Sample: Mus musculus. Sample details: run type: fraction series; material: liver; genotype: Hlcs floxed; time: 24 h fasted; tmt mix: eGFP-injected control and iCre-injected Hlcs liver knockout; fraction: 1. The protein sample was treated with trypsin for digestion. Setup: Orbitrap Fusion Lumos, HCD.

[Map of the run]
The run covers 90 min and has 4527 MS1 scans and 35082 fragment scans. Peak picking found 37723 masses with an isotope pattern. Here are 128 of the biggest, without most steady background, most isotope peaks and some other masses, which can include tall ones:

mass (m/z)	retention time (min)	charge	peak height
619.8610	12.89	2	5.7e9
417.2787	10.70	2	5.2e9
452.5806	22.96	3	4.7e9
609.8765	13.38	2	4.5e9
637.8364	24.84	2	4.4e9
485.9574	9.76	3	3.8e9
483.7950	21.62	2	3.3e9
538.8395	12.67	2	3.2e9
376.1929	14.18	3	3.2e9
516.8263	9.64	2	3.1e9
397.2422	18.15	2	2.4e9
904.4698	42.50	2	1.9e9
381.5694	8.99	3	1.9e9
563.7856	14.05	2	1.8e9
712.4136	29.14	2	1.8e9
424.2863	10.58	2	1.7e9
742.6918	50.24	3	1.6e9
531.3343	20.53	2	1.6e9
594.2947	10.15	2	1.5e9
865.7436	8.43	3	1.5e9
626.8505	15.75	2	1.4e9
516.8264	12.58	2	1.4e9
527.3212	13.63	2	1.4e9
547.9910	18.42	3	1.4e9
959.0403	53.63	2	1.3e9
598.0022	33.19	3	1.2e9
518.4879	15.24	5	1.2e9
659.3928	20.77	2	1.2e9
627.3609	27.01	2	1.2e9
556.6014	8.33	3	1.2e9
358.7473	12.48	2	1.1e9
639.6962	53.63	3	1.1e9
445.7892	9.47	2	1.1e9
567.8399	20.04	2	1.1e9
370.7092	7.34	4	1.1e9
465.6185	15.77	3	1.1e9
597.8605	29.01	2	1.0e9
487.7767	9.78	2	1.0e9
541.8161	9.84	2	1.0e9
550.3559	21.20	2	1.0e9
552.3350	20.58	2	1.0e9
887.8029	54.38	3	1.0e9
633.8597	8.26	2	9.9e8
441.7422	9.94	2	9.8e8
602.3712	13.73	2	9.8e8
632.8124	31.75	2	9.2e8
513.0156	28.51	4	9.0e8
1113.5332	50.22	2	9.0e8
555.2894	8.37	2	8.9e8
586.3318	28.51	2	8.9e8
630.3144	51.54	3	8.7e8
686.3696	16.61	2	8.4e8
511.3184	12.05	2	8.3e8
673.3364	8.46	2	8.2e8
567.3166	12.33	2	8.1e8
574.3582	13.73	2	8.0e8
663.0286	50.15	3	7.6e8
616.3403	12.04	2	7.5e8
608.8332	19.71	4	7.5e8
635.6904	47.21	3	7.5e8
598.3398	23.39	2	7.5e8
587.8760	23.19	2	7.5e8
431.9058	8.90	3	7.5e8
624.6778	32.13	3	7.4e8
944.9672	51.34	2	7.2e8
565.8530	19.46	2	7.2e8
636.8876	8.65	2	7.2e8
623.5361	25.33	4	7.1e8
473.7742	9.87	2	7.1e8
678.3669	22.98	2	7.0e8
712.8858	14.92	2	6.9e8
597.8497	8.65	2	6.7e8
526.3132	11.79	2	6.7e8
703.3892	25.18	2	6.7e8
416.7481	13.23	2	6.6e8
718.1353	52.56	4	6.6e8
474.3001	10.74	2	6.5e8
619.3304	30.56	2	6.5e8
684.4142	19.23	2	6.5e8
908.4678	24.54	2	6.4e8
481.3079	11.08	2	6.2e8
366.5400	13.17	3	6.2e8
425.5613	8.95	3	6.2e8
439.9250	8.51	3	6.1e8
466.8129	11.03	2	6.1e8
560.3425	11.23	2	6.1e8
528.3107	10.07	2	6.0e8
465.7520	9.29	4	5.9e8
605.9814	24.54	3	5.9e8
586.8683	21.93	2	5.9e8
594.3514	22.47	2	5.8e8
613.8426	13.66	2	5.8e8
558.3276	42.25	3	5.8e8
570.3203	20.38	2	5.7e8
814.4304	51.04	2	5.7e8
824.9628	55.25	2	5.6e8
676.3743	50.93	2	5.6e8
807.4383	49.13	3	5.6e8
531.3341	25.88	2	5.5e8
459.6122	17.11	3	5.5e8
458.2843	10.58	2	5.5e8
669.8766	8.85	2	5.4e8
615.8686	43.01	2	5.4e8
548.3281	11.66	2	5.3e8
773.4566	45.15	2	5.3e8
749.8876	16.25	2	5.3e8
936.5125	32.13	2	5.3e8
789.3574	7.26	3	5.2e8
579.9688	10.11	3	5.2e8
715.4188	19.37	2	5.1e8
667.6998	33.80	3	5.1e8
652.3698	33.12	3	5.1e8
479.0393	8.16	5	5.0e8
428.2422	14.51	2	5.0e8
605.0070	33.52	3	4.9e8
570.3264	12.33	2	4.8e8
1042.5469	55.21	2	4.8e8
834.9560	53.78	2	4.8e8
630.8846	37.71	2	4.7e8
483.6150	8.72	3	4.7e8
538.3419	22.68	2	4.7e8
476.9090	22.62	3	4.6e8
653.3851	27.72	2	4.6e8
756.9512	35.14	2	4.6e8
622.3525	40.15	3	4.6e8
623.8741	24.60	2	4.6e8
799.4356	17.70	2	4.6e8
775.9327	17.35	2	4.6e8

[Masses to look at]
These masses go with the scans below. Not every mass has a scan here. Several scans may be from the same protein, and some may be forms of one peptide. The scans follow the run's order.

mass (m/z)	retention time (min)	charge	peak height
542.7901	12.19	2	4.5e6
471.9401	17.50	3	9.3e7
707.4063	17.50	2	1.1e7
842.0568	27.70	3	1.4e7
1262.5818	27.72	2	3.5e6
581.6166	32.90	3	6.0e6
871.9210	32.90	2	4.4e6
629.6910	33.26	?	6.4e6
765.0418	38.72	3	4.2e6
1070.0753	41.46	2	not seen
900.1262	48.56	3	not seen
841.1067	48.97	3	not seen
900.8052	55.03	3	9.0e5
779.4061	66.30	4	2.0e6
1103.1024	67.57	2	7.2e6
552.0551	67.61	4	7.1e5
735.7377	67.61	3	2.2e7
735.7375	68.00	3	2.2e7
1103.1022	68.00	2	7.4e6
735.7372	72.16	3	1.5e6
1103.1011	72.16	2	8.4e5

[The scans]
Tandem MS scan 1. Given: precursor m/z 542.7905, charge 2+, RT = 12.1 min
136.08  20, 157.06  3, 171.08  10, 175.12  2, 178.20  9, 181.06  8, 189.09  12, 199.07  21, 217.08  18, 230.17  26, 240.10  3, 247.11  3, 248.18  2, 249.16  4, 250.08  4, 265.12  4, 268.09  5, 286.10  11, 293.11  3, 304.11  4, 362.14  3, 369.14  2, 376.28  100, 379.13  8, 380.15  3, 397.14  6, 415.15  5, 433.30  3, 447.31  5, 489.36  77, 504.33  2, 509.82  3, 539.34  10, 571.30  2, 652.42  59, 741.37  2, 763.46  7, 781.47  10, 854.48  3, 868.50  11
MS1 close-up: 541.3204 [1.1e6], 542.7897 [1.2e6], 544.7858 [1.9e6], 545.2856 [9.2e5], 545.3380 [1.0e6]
Top hit: ESSEYLK[TMT6plex], probability 0.99
From: Clustered mitochondria protein homolog (Cluh, Q5SW19)
Peak identities: {"imm. Y": 136.08, "a2": 189.09, "b2-H2O": 199.07, "b2": 217.08, "cleaved tag": 230.17, "internal-EY-CO": 265.12, "b3-H2O": 286.10, "internal-EY": 293.11, "b3": 304.11, "internal-SEY-H2O": 362.14, "y1": 376.28, "internal-SEY": 380.15, "b4-H2O": 415.15, "y2": 489.36, "y3": 652.42, "y4-H2O": 763.46, "y4": 781.47, "y5": 868.50}

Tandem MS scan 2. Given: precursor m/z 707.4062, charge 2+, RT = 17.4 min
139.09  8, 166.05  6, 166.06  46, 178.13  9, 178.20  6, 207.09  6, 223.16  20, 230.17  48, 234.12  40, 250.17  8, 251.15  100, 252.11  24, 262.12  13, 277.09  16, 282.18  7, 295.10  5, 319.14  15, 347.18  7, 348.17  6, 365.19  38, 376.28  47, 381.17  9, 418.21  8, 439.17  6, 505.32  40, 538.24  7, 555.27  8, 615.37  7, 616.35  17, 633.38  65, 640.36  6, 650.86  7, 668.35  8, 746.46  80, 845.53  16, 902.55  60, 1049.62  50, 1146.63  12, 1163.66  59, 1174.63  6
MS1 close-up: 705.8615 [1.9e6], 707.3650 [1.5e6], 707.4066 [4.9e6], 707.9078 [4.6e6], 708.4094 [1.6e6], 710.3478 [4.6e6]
Top hit: IHNFGVIQEK[TMT6plex], probability 0.99
From: Very long-chain specific acyl-CoA dehydrogenase, mitochondrial (Acadvl, P50544)
Peak identities: {"a2": 223.16, "cleaved tag": 230.17, "internal-NF-CO": 234.12, "b2": 251.15, "internal-HN": 252.11, "internal-NF": 262.12, "internal-NFG": 319.14, "b3-H2O": 347.18, "b3-NH3": 348.17, "b3": 365.19, "y1": 376.28, "internal-NFGV": 418.21, "y2": 505.32, "y3-H2O": 615.37, "y3-NH3": 616.35, "y3": 633.38, "a6": 640.36, "y9^2": 650.86, "b6": 668.35, "y4": 746.46, "y5": 845.53, "y6": 902.55, "y7": 1049.62, "y8-NH3": 1146.63, "y8": 1163.66}

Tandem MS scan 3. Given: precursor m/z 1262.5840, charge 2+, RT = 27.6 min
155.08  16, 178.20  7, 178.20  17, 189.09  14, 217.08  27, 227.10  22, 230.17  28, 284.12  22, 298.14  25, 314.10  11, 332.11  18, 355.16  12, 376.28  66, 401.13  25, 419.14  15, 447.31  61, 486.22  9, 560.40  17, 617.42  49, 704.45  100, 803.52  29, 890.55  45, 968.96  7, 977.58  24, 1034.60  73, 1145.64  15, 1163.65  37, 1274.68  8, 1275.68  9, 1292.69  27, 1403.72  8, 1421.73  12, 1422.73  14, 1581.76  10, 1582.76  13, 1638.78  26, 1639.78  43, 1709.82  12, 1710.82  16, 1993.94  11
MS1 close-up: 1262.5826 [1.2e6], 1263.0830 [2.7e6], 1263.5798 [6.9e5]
Top hit: SEDSIGPEAGC[Carbamidomethyl]EEEGSSVSGLAK[TMT6plex], probability 0.99
From: Clustered mitochondria protein homolog (Cluh, Q5SW19)
Peak identities: {"internal-GP": 155.08, "a2": 189.09, "b2": 217.08, "internal-PE": 227.10, "cleaved tag": 230.17, "internal-GPE": 284.12, "internal-PEA": 298.14, "b3-H2O": 314.10, "b3": 332.11, "internal-GPEA": 355.16, "y1": 376.28, "b4-H2O": 401.13, "b4": 419.14, "y2": 447.31, "y3": 560.40, "y4": 617.42, "y5": 704.45, "y6": 803.52, "y7": 890.55, "y8": 977.58, "y9": 1034.60, "y10-H2O": 1145.64, "y10": 1163.65, "y11-H2O": 1274.68, "y11-H2O isotope": 1275.68, "y11": 1292.69, "y12-H2O": 1403.72, "y12": 1421.73, "y12 isotope": 1422.73, "y13": 1581.76, "y13 isotope": 1582.76, "y14": 1638.78, "y14 isotope": 1639.78, "y15": 1709.82, "y15 isotope": 1710.82}

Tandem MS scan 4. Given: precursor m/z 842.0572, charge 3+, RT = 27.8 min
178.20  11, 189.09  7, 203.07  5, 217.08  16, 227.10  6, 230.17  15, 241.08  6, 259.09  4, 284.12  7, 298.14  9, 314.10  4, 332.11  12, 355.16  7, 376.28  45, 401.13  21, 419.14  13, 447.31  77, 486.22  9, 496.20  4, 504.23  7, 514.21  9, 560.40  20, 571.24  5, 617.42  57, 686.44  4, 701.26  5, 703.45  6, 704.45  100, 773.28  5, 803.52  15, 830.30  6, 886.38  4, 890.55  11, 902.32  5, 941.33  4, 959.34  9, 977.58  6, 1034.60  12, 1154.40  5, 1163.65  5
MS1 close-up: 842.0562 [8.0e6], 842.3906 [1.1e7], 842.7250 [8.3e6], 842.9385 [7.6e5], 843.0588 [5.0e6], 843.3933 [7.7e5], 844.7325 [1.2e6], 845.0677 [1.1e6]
The same neutral mass as scan 3, at another charge and at about the same time. Recurring here: scan 3's y3, y4, y5, y6, y7, y8, y9 and y10.
Top hit: SEDSIGPEAGC[Carbamidomethyl]EEEGSSVSGLAK[TMT6plex], probability 0.99
From: Clustered mitochondria protein homolog (Cluh, Q5SW19)
Peak identities: {"a2": 189.09, "internal-DS": 203.07, "b2": 217.08, "internal-PE": 227.10, "cleaved tag": 230.17, "internal-EE-H2O": 241.08, "internal-EE": 259.09, "internal-GPE": 284.12, "internal-PEA": 298.14, "b3-H2O": 314.10, "b3": 332.11, "internal-GPEA": 355.16, "y1": 376.28, "b4-H2O": 401.13, "b4": 419.14, "y2": 447.31, "b5-H2O": 514.21, "y3": 560.40, "b6-H2O": 571.24, "y4": 617.42, "y5-H2O": 686.44, "y5": 704.45, "y6": 803.52, "b9": 886.38, "y7": 890.55, "y8": 977.58, "y9": 1034.60, "y10": 1163.65}

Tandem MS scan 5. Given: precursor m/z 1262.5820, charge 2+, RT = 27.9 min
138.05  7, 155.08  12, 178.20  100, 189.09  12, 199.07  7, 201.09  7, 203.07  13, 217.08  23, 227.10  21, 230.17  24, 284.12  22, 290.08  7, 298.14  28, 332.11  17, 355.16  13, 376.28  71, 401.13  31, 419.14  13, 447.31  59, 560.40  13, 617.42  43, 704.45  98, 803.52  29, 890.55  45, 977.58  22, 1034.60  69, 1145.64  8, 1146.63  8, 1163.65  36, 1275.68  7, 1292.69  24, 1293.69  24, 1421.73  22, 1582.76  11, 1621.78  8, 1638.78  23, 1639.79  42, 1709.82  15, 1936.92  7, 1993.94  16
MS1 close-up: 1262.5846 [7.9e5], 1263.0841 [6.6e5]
Same neutral mass as scan 4, at another charge and at about the same time. The peaks in common include scan 4's y3, y4, y5, y6, y7, y8, y9 and y10.
Top hit: SEDSIGPEAGC[Carbamidomethyl]EEEGSSVSGLAK[TMT6plex], probability 0.99
From: Clustered mitochondria protein homolog (Cluh, Q5SW19)
Peak identities: {"internal-GP": 155.08, "a2": 189.09, "b2-H2O": 199.07, "internal-EA": 201.09, "internal-DS": 203.07, "b2": 217.08, "internal-PE": 227.10, "cleaved tag": 230.17, "internal-GPE": 284.12, "internal-C[Carbamidomethyl]E": 290.08, "internal-PEA": 298.14, "b3": 332.11, "internal-GPEA": 355.16, "y1": 376.28, "b4-H2O": 401.13, "b4": 419.14, "y2": 447.31, "y3": 560.40, "y4": 617.42, "y5": 704.45, "y6": 803.52, "y7": 890.55, "y8": 977.58, "y9": 1034.60, "y10-H2O": 1145.64, "y10-H2O isotope": 1146.63, "y10": 1163.65, "y11": 1292.69, "y11 isotope": 1293.69, "y12": 1421.73, "y14": 1638.78, "y14 isotope": 1639.79, "y15": 1709.82}

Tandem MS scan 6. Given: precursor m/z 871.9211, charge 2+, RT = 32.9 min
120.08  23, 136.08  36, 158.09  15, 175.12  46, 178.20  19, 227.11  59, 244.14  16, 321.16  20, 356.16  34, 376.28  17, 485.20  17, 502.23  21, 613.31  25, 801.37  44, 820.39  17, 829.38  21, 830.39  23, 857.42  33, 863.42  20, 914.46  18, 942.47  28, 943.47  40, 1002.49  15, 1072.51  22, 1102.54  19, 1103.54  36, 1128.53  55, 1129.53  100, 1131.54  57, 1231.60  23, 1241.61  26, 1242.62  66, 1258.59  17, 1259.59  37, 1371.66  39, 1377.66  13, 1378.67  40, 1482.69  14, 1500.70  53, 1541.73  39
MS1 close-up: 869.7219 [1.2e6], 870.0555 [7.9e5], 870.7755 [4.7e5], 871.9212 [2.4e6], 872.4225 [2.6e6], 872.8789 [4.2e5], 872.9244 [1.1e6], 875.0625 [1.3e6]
Top hit: SREELGELSEQFYR, probability 0.99
From: Lon protease homolog 2, peroxisomal (Lonp2, Q9DBN5)
Peak identities: {"imm. F": 120.08, "imm. Y": 136.08, "y1-NH3": 158.09, "y1": 175.12, "b2-NH3": 227.11, "b2": 244.14, "y2-NH3": 321.16, "b3-NH3": 356.16, "b4-NH3": 485.20, "b4": 502.23, "y4": 613.31, "b7": 801.37, "y6": 829.38, "y6 isotope": 830.39, "b8": 914.46, "y7": 942.47, "y9": 1128.53, "y10": 1241.61, "b11": 1258.59}

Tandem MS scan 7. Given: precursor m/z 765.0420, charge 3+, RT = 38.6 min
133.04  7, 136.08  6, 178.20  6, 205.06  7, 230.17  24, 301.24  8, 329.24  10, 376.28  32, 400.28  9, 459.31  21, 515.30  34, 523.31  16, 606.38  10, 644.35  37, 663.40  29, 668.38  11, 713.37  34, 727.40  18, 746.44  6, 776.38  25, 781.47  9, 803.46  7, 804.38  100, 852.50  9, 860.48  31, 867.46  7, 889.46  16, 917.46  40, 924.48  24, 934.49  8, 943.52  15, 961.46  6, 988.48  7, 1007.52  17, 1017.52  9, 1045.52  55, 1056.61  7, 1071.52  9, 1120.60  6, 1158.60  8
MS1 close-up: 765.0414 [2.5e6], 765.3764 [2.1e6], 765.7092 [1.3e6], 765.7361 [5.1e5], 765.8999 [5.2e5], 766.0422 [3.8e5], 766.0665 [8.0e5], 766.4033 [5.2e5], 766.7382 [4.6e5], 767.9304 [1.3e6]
Top hit: [TMT6plex]-VADEC[Carbamidomethyl]IQIM[Oxidation]GGMGFM[Dioxidation]K[TMT6plex], probability 0.45 or [TMT6plex]-VADEC[Carbamidomethyl]IQIM[Oxidation]GGM[Dioxidation]GFMK[TMT6plex], probability 0.40
The doubt is over which residue is modified.
From: Very long-chain specific acyl-CoA dehydrogenase, mitochondrial (Acadvl, P50544)
Peak identities (best match): {"imm. C(cam)": 133.04, "internal-M[Oxidation]G": 205.06, "cleaved tag": 230.17, "a1": 301.24, "b1": 329.24, "y1": 376.28, "b2": 400.28, "b3": 515.30, "b4": 644.35, "a5": 776.38, "b5": 804.38, "a6": 889.46, "b6": 917.46, "y7": 988.48, "a7": 1017.52, "b7": 1045.52, "y8-CH4SO": 1071.52, "b8": 1158.60}

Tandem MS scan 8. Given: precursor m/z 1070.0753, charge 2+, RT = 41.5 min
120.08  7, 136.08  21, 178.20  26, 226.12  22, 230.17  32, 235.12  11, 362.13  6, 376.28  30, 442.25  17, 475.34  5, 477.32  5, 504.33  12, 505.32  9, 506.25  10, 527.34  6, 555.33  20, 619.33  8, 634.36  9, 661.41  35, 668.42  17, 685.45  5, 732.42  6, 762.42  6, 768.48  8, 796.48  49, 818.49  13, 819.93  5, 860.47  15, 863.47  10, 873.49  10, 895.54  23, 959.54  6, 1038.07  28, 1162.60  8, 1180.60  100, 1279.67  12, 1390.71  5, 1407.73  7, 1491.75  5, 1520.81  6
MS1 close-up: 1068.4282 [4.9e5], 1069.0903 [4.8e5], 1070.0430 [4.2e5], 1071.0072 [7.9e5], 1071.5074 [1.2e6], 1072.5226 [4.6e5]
Top hit: [TMT6plex]-M[Oxidation]EIIQVPGYTQEEK[TMT6plex], probability 0.99
From: Lon protease homolog 2, peroxisomal (Lonp2, Q9DBN5)
Peak identities: {"imm. Y": 136.08, "cleaved tag": 230.17, "y1": 376.28, "b2-CH4SO": 442.25, "y2": 505.32, "b2": 506.25, "b3-CH4SO": 555.33, "b3": 619.33, "y3": 634.36, "b4-CH4SO": 668.42, "b4": 732.42, "y4": 762.42, "b5-CH4SO": 796.48, "b5": 860.47, "y5": 863.47, "b6-CH4SO": 895.54, "b6": 959.54, "parent-CH4SO^2": 1038.07, "y8-H2O": 1162.60, "y8": 1180.60, "y9": 1279.67, "y10-NH3": 1390.71, "y10": 1407.73, "y11": 1520.81}

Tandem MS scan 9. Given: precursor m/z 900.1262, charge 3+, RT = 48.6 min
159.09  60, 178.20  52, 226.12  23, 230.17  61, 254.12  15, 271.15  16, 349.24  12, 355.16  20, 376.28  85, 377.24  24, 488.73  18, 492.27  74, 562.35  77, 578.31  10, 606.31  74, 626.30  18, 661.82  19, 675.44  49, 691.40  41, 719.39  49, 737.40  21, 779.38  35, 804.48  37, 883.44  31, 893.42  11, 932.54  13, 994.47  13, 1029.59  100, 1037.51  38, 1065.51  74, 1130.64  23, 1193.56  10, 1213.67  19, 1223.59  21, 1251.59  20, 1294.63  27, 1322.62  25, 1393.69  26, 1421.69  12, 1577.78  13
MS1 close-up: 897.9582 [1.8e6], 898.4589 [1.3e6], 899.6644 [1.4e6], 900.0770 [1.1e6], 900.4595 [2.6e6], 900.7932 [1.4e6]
Top hit: NRPPGAADNTAWAVM[Oxidation]TPQELWK[TMT6plex], probability 0.99
From: Clustered mitochondria protein homolog (Cluh, Q5SW19)
Peak identities: {"imm. W": 159.09, "internal-PQ": 226.12, "cleaved tag": 230.17, "b2-NH3": 254.12, "b2": 271.15, "internal-PQE": 355.16, "y1": 376.28, "b10-H2O^2": 488.73, "y2": 562.35, "b12^2": 626.30, "b13^2": 661.82, "y3": 675.44, "b8": 779.38, "y4": 804.48, "b9": 893.42, "y5": 932.54, "b10": 994.47, "y6": 1029.59, "a11": 1037.51, "b11": 1065.51, "y7": 1130.64, "y8-CH4SO": 1213.67, "a12": 1223.59, "b12": 1251.59, "a13": 1294.63, "b13": 1322.62, "a14": 1393.69, "b14": 1421.69}

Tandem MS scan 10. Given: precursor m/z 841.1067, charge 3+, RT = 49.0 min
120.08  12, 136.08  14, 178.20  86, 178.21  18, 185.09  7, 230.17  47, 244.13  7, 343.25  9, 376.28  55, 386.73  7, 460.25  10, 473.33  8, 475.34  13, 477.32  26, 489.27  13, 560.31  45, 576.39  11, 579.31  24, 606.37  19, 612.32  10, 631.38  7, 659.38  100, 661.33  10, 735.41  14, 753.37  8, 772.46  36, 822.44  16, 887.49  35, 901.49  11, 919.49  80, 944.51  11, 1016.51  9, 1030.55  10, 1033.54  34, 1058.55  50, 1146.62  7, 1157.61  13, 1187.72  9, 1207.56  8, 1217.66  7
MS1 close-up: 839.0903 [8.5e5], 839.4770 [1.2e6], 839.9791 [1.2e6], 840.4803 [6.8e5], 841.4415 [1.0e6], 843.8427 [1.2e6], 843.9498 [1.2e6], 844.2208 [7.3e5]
Top hit: [TMT6plex]-GAMAVIDGNVM[Oxidation]AINPSEETK[TMT6plex], probability 0.99
From: Clustered mitochondria protein homolog (Cluh, Q5SW19)
Peak identities: {"internal-PS": 185.09, "cleaved tag": 230.17, "y1": 376.28, "y6^2": 460.25, "y2": 477.32, "b3": 489.27, "b4": 560.31, "y3": 606.37, "a5": 631.38, "b5": 659.38, "y4": 735.41, "b6": 772.46, "y5": 822.44, "b7": 887.49, "y6-H2O": 901.49, "y6": 919.49, "b8": 944.51, "y7-NH3": 1016.51, "a9": 1030.55, "y7": 1033.54, "b9": 1058.55, "y8": 1146.62, "b10": 1157.61, "y9": 1217.66}

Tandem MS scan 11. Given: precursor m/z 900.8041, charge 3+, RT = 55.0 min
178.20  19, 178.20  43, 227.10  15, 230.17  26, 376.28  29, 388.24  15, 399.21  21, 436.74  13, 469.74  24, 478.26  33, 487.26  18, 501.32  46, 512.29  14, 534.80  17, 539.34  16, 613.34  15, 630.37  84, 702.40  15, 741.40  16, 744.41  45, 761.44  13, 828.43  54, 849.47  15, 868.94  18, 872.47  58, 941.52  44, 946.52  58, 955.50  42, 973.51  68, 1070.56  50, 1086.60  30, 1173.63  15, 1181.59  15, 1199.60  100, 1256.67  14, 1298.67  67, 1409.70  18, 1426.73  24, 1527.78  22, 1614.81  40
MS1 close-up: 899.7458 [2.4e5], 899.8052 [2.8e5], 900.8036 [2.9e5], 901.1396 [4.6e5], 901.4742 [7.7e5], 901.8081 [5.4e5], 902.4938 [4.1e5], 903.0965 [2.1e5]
Top hit: [TMT6plex]-ASLENQTLSTQVEELSQTLHSR, probability 0.99
From: GRIP and coiled-coil domain-containing protein 2 (Gcc2, Q8CHG3)
Peak identities: {"cleaved tag": 230.17, "b2": 388.24, "y3": 399.21, "b3": 501.32, "y4": 512.29, "y5": 613.34, "b4": 630.37, "y6": 741.40, "b5": 744.41, "y7": 828.43, "b6": 872.47, "y8": 941.52, "b7-H2O": 955.50, "b7": 973.51, "y9": 1070.56, "b8": 1086.60, "b9": 1173.63, "y10-H2O": 1181.59, "y10": 1199.60, "b10-H2O": 1256.67, "y11": 1298.67, "y12-NH3": 1409.70, "y12": 1426.73, "y13": 1527.78, "y14": 1614.81}

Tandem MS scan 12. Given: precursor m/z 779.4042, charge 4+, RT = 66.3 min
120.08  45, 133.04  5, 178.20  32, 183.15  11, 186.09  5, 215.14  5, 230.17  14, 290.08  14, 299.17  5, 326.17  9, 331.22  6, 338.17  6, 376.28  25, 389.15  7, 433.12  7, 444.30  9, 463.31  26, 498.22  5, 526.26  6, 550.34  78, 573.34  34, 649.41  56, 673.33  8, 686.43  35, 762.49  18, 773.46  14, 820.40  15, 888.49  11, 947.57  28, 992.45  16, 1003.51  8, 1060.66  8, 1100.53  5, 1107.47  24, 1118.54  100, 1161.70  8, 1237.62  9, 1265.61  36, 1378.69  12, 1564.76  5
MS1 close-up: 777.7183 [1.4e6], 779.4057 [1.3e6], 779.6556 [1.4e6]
Top hit: [TMT6plex]-TIELSDDDFLGEC[Carbamidomethyl]EVTLGQIVSSK[TMT6plex] picked at isotope +1, probability 0.99
From: Copine-3 (Cpne3, Q8BT60)
Peak identities: {"imm. F": 120.08, "imm. C(cam)": 133.04, "internal-GQ": 186.09, "internal-TL": 215.14, "cleaved tag": 230.17, "internal-EC[Carbamidomethyl]": 290.08, "internal-LGQ": 299.17, "b1": 331.22, "y1": 376.28, "internal-C[Carbamidomethyl]EV": 389.15, "internal-SDDD": 433.12, "b2": 444.30, "y2": 463.31, "y3": 550.34, "b3": 573.34, "y4": 649.41, "b4": 686.43, "y5": 762.49, "b5": 773.46, "b6": 888.49, "y7": 947.57, "b7": 1003.51, "y8": 1060.66, "b8-H2O": 1100.53, "b8": 1118.54, "y9": 1161.70, "a9": 1237.62, "b9": 1265.61, "b10": 1378.69, "b12": 1564.76}

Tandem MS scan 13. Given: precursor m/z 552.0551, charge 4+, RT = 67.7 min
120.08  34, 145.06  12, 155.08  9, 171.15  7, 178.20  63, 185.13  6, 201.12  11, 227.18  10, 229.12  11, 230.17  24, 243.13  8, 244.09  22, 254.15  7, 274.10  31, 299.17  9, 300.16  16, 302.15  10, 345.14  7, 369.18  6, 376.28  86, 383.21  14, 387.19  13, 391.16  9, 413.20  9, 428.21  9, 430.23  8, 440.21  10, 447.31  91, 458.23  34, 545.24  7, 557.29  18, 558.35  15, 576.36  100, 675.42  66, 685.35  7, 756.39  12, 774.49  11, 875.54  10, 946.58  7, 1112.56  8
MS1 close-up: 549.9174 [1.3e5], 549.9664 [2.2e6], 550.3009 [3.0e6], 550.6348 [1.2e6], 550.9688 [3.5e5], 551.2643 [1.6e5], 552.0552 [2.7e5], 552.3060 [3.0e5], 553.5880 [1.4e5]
Top hit: SGELAVQALDQFATVVEAK[TMT6plex], probability 0.99
From: Very long-chain specific acyl-CoA dehydrogenase, mitochondrial (Acadvl, P50544)
Peak identities: {"imm. F": 120.08, "b2": 145.06, "internal-LA": 185.13, "internal-TV": 201.12, "internal-LD": 229.12, "cleaved tag": 230.17, "internal-EL": 243.13, "internal-DQ": 244.09, "b3": 274.10, "internal-AVQ": 299.17, "internal-GEL": 300.16, "b4-H2O": 369.18, "y1": 376.28, "b4": 387.19, "internal-DQF": 391.16, "internal-QALD": 428.21, "a5": 430.23, "b5-H2O": 440.21, "y2": 447.31, "b5": 458.23, "b6": 557.29, "y3-H2O": 558.35, "y3": 576.36, "y4": 675.42, "b7": 685.35, "b8": 756.39, "y5": 774.49, "y6": 875.54, "y7": 946.58, "b11": 1112.56}

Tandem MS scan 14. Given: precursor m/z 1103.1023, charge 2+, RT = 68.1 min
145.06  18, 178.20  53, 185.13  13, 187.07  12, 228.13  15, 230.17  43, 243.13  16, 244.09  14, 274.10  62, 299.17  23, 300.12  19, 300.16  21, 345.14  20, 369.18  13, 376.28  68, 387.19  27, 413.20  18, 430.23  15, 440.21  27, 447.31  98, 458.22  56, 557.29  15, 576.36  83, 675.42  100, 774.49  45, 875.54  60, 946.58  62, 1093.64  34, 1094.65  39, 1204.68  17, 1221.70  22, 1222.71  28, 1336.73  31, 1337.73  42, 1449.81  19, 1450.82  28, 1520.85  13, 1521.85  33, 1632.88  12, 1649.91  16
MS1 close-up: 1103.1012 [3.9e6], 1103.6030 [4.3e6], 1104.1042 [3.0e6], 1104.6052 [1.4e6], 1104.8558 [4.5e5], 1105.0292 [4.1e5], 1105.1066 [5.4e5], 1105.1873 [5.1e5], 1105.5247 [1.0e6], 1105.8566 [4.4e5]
The same neutral mass as scan 13, at another charge and at about the same time. Shared peaks include scan 13's b6, y1, y2, y3, y4, y5, y6 and y7.
Top hit: SGELAVQALDQFATVVEAK[TMT6plex], probability 0.99
From: Very long-chain specific acyl-CoA dehydrogenase, mitochondrial (Acadvl, P50544)
Peak identities: {"b2": 145.06, "internal-LA": 185.13, "internal-GE": 187.07, "internal-VQ": 228.13, "cleaved tag": 230.17, "internal-EL": 243.13, "internal-DQ": 244.09, "b3": 274.10, "internal-AVQ": 299.17, "internal-GEL": 300.16, "b4-H2O": 369.18, "y1": 376.28, "b4": 387.19, "a5": 430.23, "b5-H2O": 440.21, "y2": 447.31, "b5": 458.22, "b6": 557.29, "y3": 576.36, "y4": 675.42, "y5": 774.49, "y6": 875.54, "y7": 946.58, "y8": 1093.64, "y8 isotope": 1094.65, "y9-NH3": 1204.68, "y9": 1221.70, "y9 isotope": 1222.71, "y10": 1336.73, "y10 isotope": 1337.73, "y11": 1449.81, "y11 isotope": 1450.82, "y12": 1520.85}

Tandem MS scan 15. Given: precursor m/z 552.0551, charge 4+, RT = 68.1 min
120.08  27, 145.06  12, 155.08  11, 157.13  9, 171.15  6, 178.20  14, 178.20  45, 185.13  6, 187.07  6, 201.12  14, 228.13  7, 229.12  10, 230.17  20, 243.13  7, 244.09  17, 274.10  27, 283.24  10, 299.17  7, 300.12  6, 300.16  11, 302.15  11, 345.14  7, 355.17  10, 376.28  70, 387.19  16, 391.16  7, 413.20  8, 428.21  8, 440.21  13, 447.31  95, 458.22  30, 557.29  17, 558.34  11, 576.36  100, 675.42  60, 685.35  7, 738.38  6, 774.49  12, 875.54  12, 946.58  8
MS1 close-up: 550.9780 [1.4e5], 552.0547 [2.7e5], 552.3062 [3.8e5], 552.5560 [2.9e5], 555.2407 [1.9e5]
Same precursor as scan 13 and at about the same time. Shared peaks include that scan's b7, y1, y2, y3, y4, y5, y6 and y7.
Top hit: SGELAVQALDQFATVVEAK[TMT6plex], probability 0.99
From: Very long-chain specific acyl-CoA dehydrogenase, mitochondrial (Acadvl, P50544)
Peak identities: {"imm. F": 120.08, "b2": 145.06, "internal-LA-CO": 157.13, "internal-LA": 185.13, "internal-GE": 187.07, "internal-TV": 201.12, "internal-VQ": 228.13, "internal-LD": 229.12, "cleaved tag": 230.17, "internal-EL": 243.13, "internal-DQ": 244.09, "b3": 274.10, "internal-AVQ": 299.17, "internal-GEL": 300.16, "y1": 376.28, "b4": 387.19, "internal-DQF": 391.16, "internal-QALD": 428.21, "b5-H2O": 440.21, "y2": 447.31, "b5": 458.22, "b6": 557.29, "y3-H2O": 558.34, "y3": 576.36, "y4": 675.42, "b7": 685.35, "b8-H2O": 738.38, "y5": 774.49, "y6": 875.54, "y7": 946.58}

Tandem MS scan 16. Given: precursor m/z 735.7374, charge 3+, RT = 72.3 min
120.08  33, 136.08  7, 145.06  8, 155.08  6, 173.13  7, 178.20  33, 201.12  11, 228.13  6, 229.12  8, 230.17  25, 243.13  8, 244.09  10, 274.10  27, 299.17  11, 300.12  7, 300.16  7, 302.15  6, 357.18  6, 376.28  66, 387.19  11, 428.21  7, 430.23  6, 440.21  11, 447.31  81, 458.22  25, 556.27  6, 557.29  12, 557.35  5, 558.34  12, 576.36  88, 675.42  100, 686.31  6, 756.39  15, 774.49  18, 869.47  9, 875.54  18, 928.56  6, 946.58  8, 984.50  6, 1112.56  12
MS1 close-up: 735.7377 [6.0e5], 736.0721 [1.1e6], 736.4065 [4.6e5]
Same neutral mass as scan 14, at another charge, but 4 min later. The peaks in common include scan 14's b6, y1, y2, y3, y4, y5, y6 and y7.
Top hit: SGELAVQALDQFATVVEAK[TMT6plex], probability 0.99
From: Very long-chain specific acyl-CoA dehydrogenase, mitochondrial (Acadvl, P50544)
Peak identities: {"imm. F": 120.08, "b2": 145.06, "internal-TV-CO": 173.13, "internal-TV": 201.12, "internal-VQ": 228.13, "internal-LD": 229.12, "cleaved tag": 230.17, "internal-EL": 243.13, "internal-DQ": 244.09, "b3": 274.10, "internal-AVQ": 299.17, "internal-GEL": 300.16, "internal-LDQ": 357.18, "y1": 376.28, "b4": 387.19, "internal-QALD": 428.21, "a5": 430.23, "b5-H2O": 440.21, "y2": 447.31, "b5": 458.22, "b6": 557.29, "y3-H2O": 558.34, "y3": 576.36, "y4": 675.42, "b8": 756.39, "y5": 774.49, "b9": 869.47, "y6": 875.54, "y7-H2O": 928.56, "y7": 946.58, "b10": 984.50, "b11": 1112.56}

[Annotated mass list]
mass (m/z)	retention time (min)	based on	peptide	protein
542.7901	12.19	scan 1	ESSEYLK[TMT6plex]	Cluh
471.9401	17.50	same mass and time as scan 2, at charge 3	IHNFGVIQEK[TMT6plex]	Acadvl
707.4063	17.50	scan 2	IHNFGVIQEK[TMT6plex]	Acadvl
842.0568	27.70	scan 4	SEDSIGPEAGC[Carbamidomethyl]EEEGSSVSGLAK[TMT6plex]	Cluh
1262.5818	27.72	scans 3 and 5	SEDSIGPEAGC[Carbamidomethyl]EEEGSSVSGLAK[TMT6plex]	Cluh
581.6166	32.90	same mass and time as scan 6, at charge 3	SREELGELSEQFYR	Lonp2
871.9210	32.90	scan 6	SREELGELSEQFYR	Lonp2
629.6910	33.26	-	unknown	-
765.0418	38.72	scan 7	[TMT6plex]-VADEC[Carbamidomethyl]IQIM[Oxidation]GGMGFM[Dioxidation]K[TMT6plex] (site uncertain)	Acadvl
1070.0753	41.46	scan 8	[TMT6plex]-M[Oxidation]EIIQVPGYTQEEK[TMT6plex]	Lonp2
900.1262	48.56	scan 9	NRPPGAADNTAWAVM[Oxidation]TPQELWK[TMT6plex]	Cluh
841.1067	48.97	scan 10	[TMT6plex]-GAMAVIDGNVM[Oxidation]AINPSEETK[TMT6plex]	Cluh
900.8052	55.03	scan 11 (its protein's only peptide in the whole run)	[TMT6plex]-ASLENQTLSTQVEELSQTLHSR	Gcc2 (rests on one peptide)
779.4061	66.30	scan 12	[TMT6plex]-TIELSDDDFLGEC[Carbamidomethyl]EVTLGQIVSSK[TMT6plex] picked at isotope +1	Cpne3
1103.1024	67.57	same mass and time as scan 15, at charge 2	SGELAVQALDQFATVVEAK[TMT6plex]	Acadvl
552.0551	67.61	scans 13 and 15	SGELAVQALDQFATVVEAK[TMT6plex]	Acadvl
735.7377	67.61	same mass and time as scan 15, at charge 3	SGELAVQALDQFATVVEAK[TMT6plex]	Acadvl
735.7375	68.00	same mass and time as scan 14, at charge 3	SGELAVQALDQFATVVEAK[TMT6plex]	Acadvl
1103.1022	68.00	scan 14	SGELAVQALDQFATVVEAK[TMT6plex]	Acadvl
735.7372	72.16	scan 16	SGELAVQALDQFATVVEAK[TMT6plex]	Acadvl
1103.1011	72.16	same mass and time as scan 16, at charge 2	SGELAVQALDQFATVVEAK[TMT6plex]	Acadvl

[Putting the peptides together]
- Scans 1, 3, 4, 5, 9 and 10: 4 peptides of Clustered mitochondria protein homolog (Cluh, Q5SW19). These scans cover residues 396-415, 655-677, 877-898 and 1191-1197 of its 1315 residues.
- Scans 2, 7, 13, 14, 15 and 16: 3 peptides of Very long-chain specific acyl-CoA dehydrogenase, mitochondrial (Acadvl, P50544). These scans cover residues 374-383, 430-445 and 533-551 of its 656 residues.
- Scans 6 and 8: 2 peptides of Lon protease homolog 2, peroxisomal (Lonp2, Q9DBN5). These scans cover residues 139-152 and 505-518 of its 852 residues.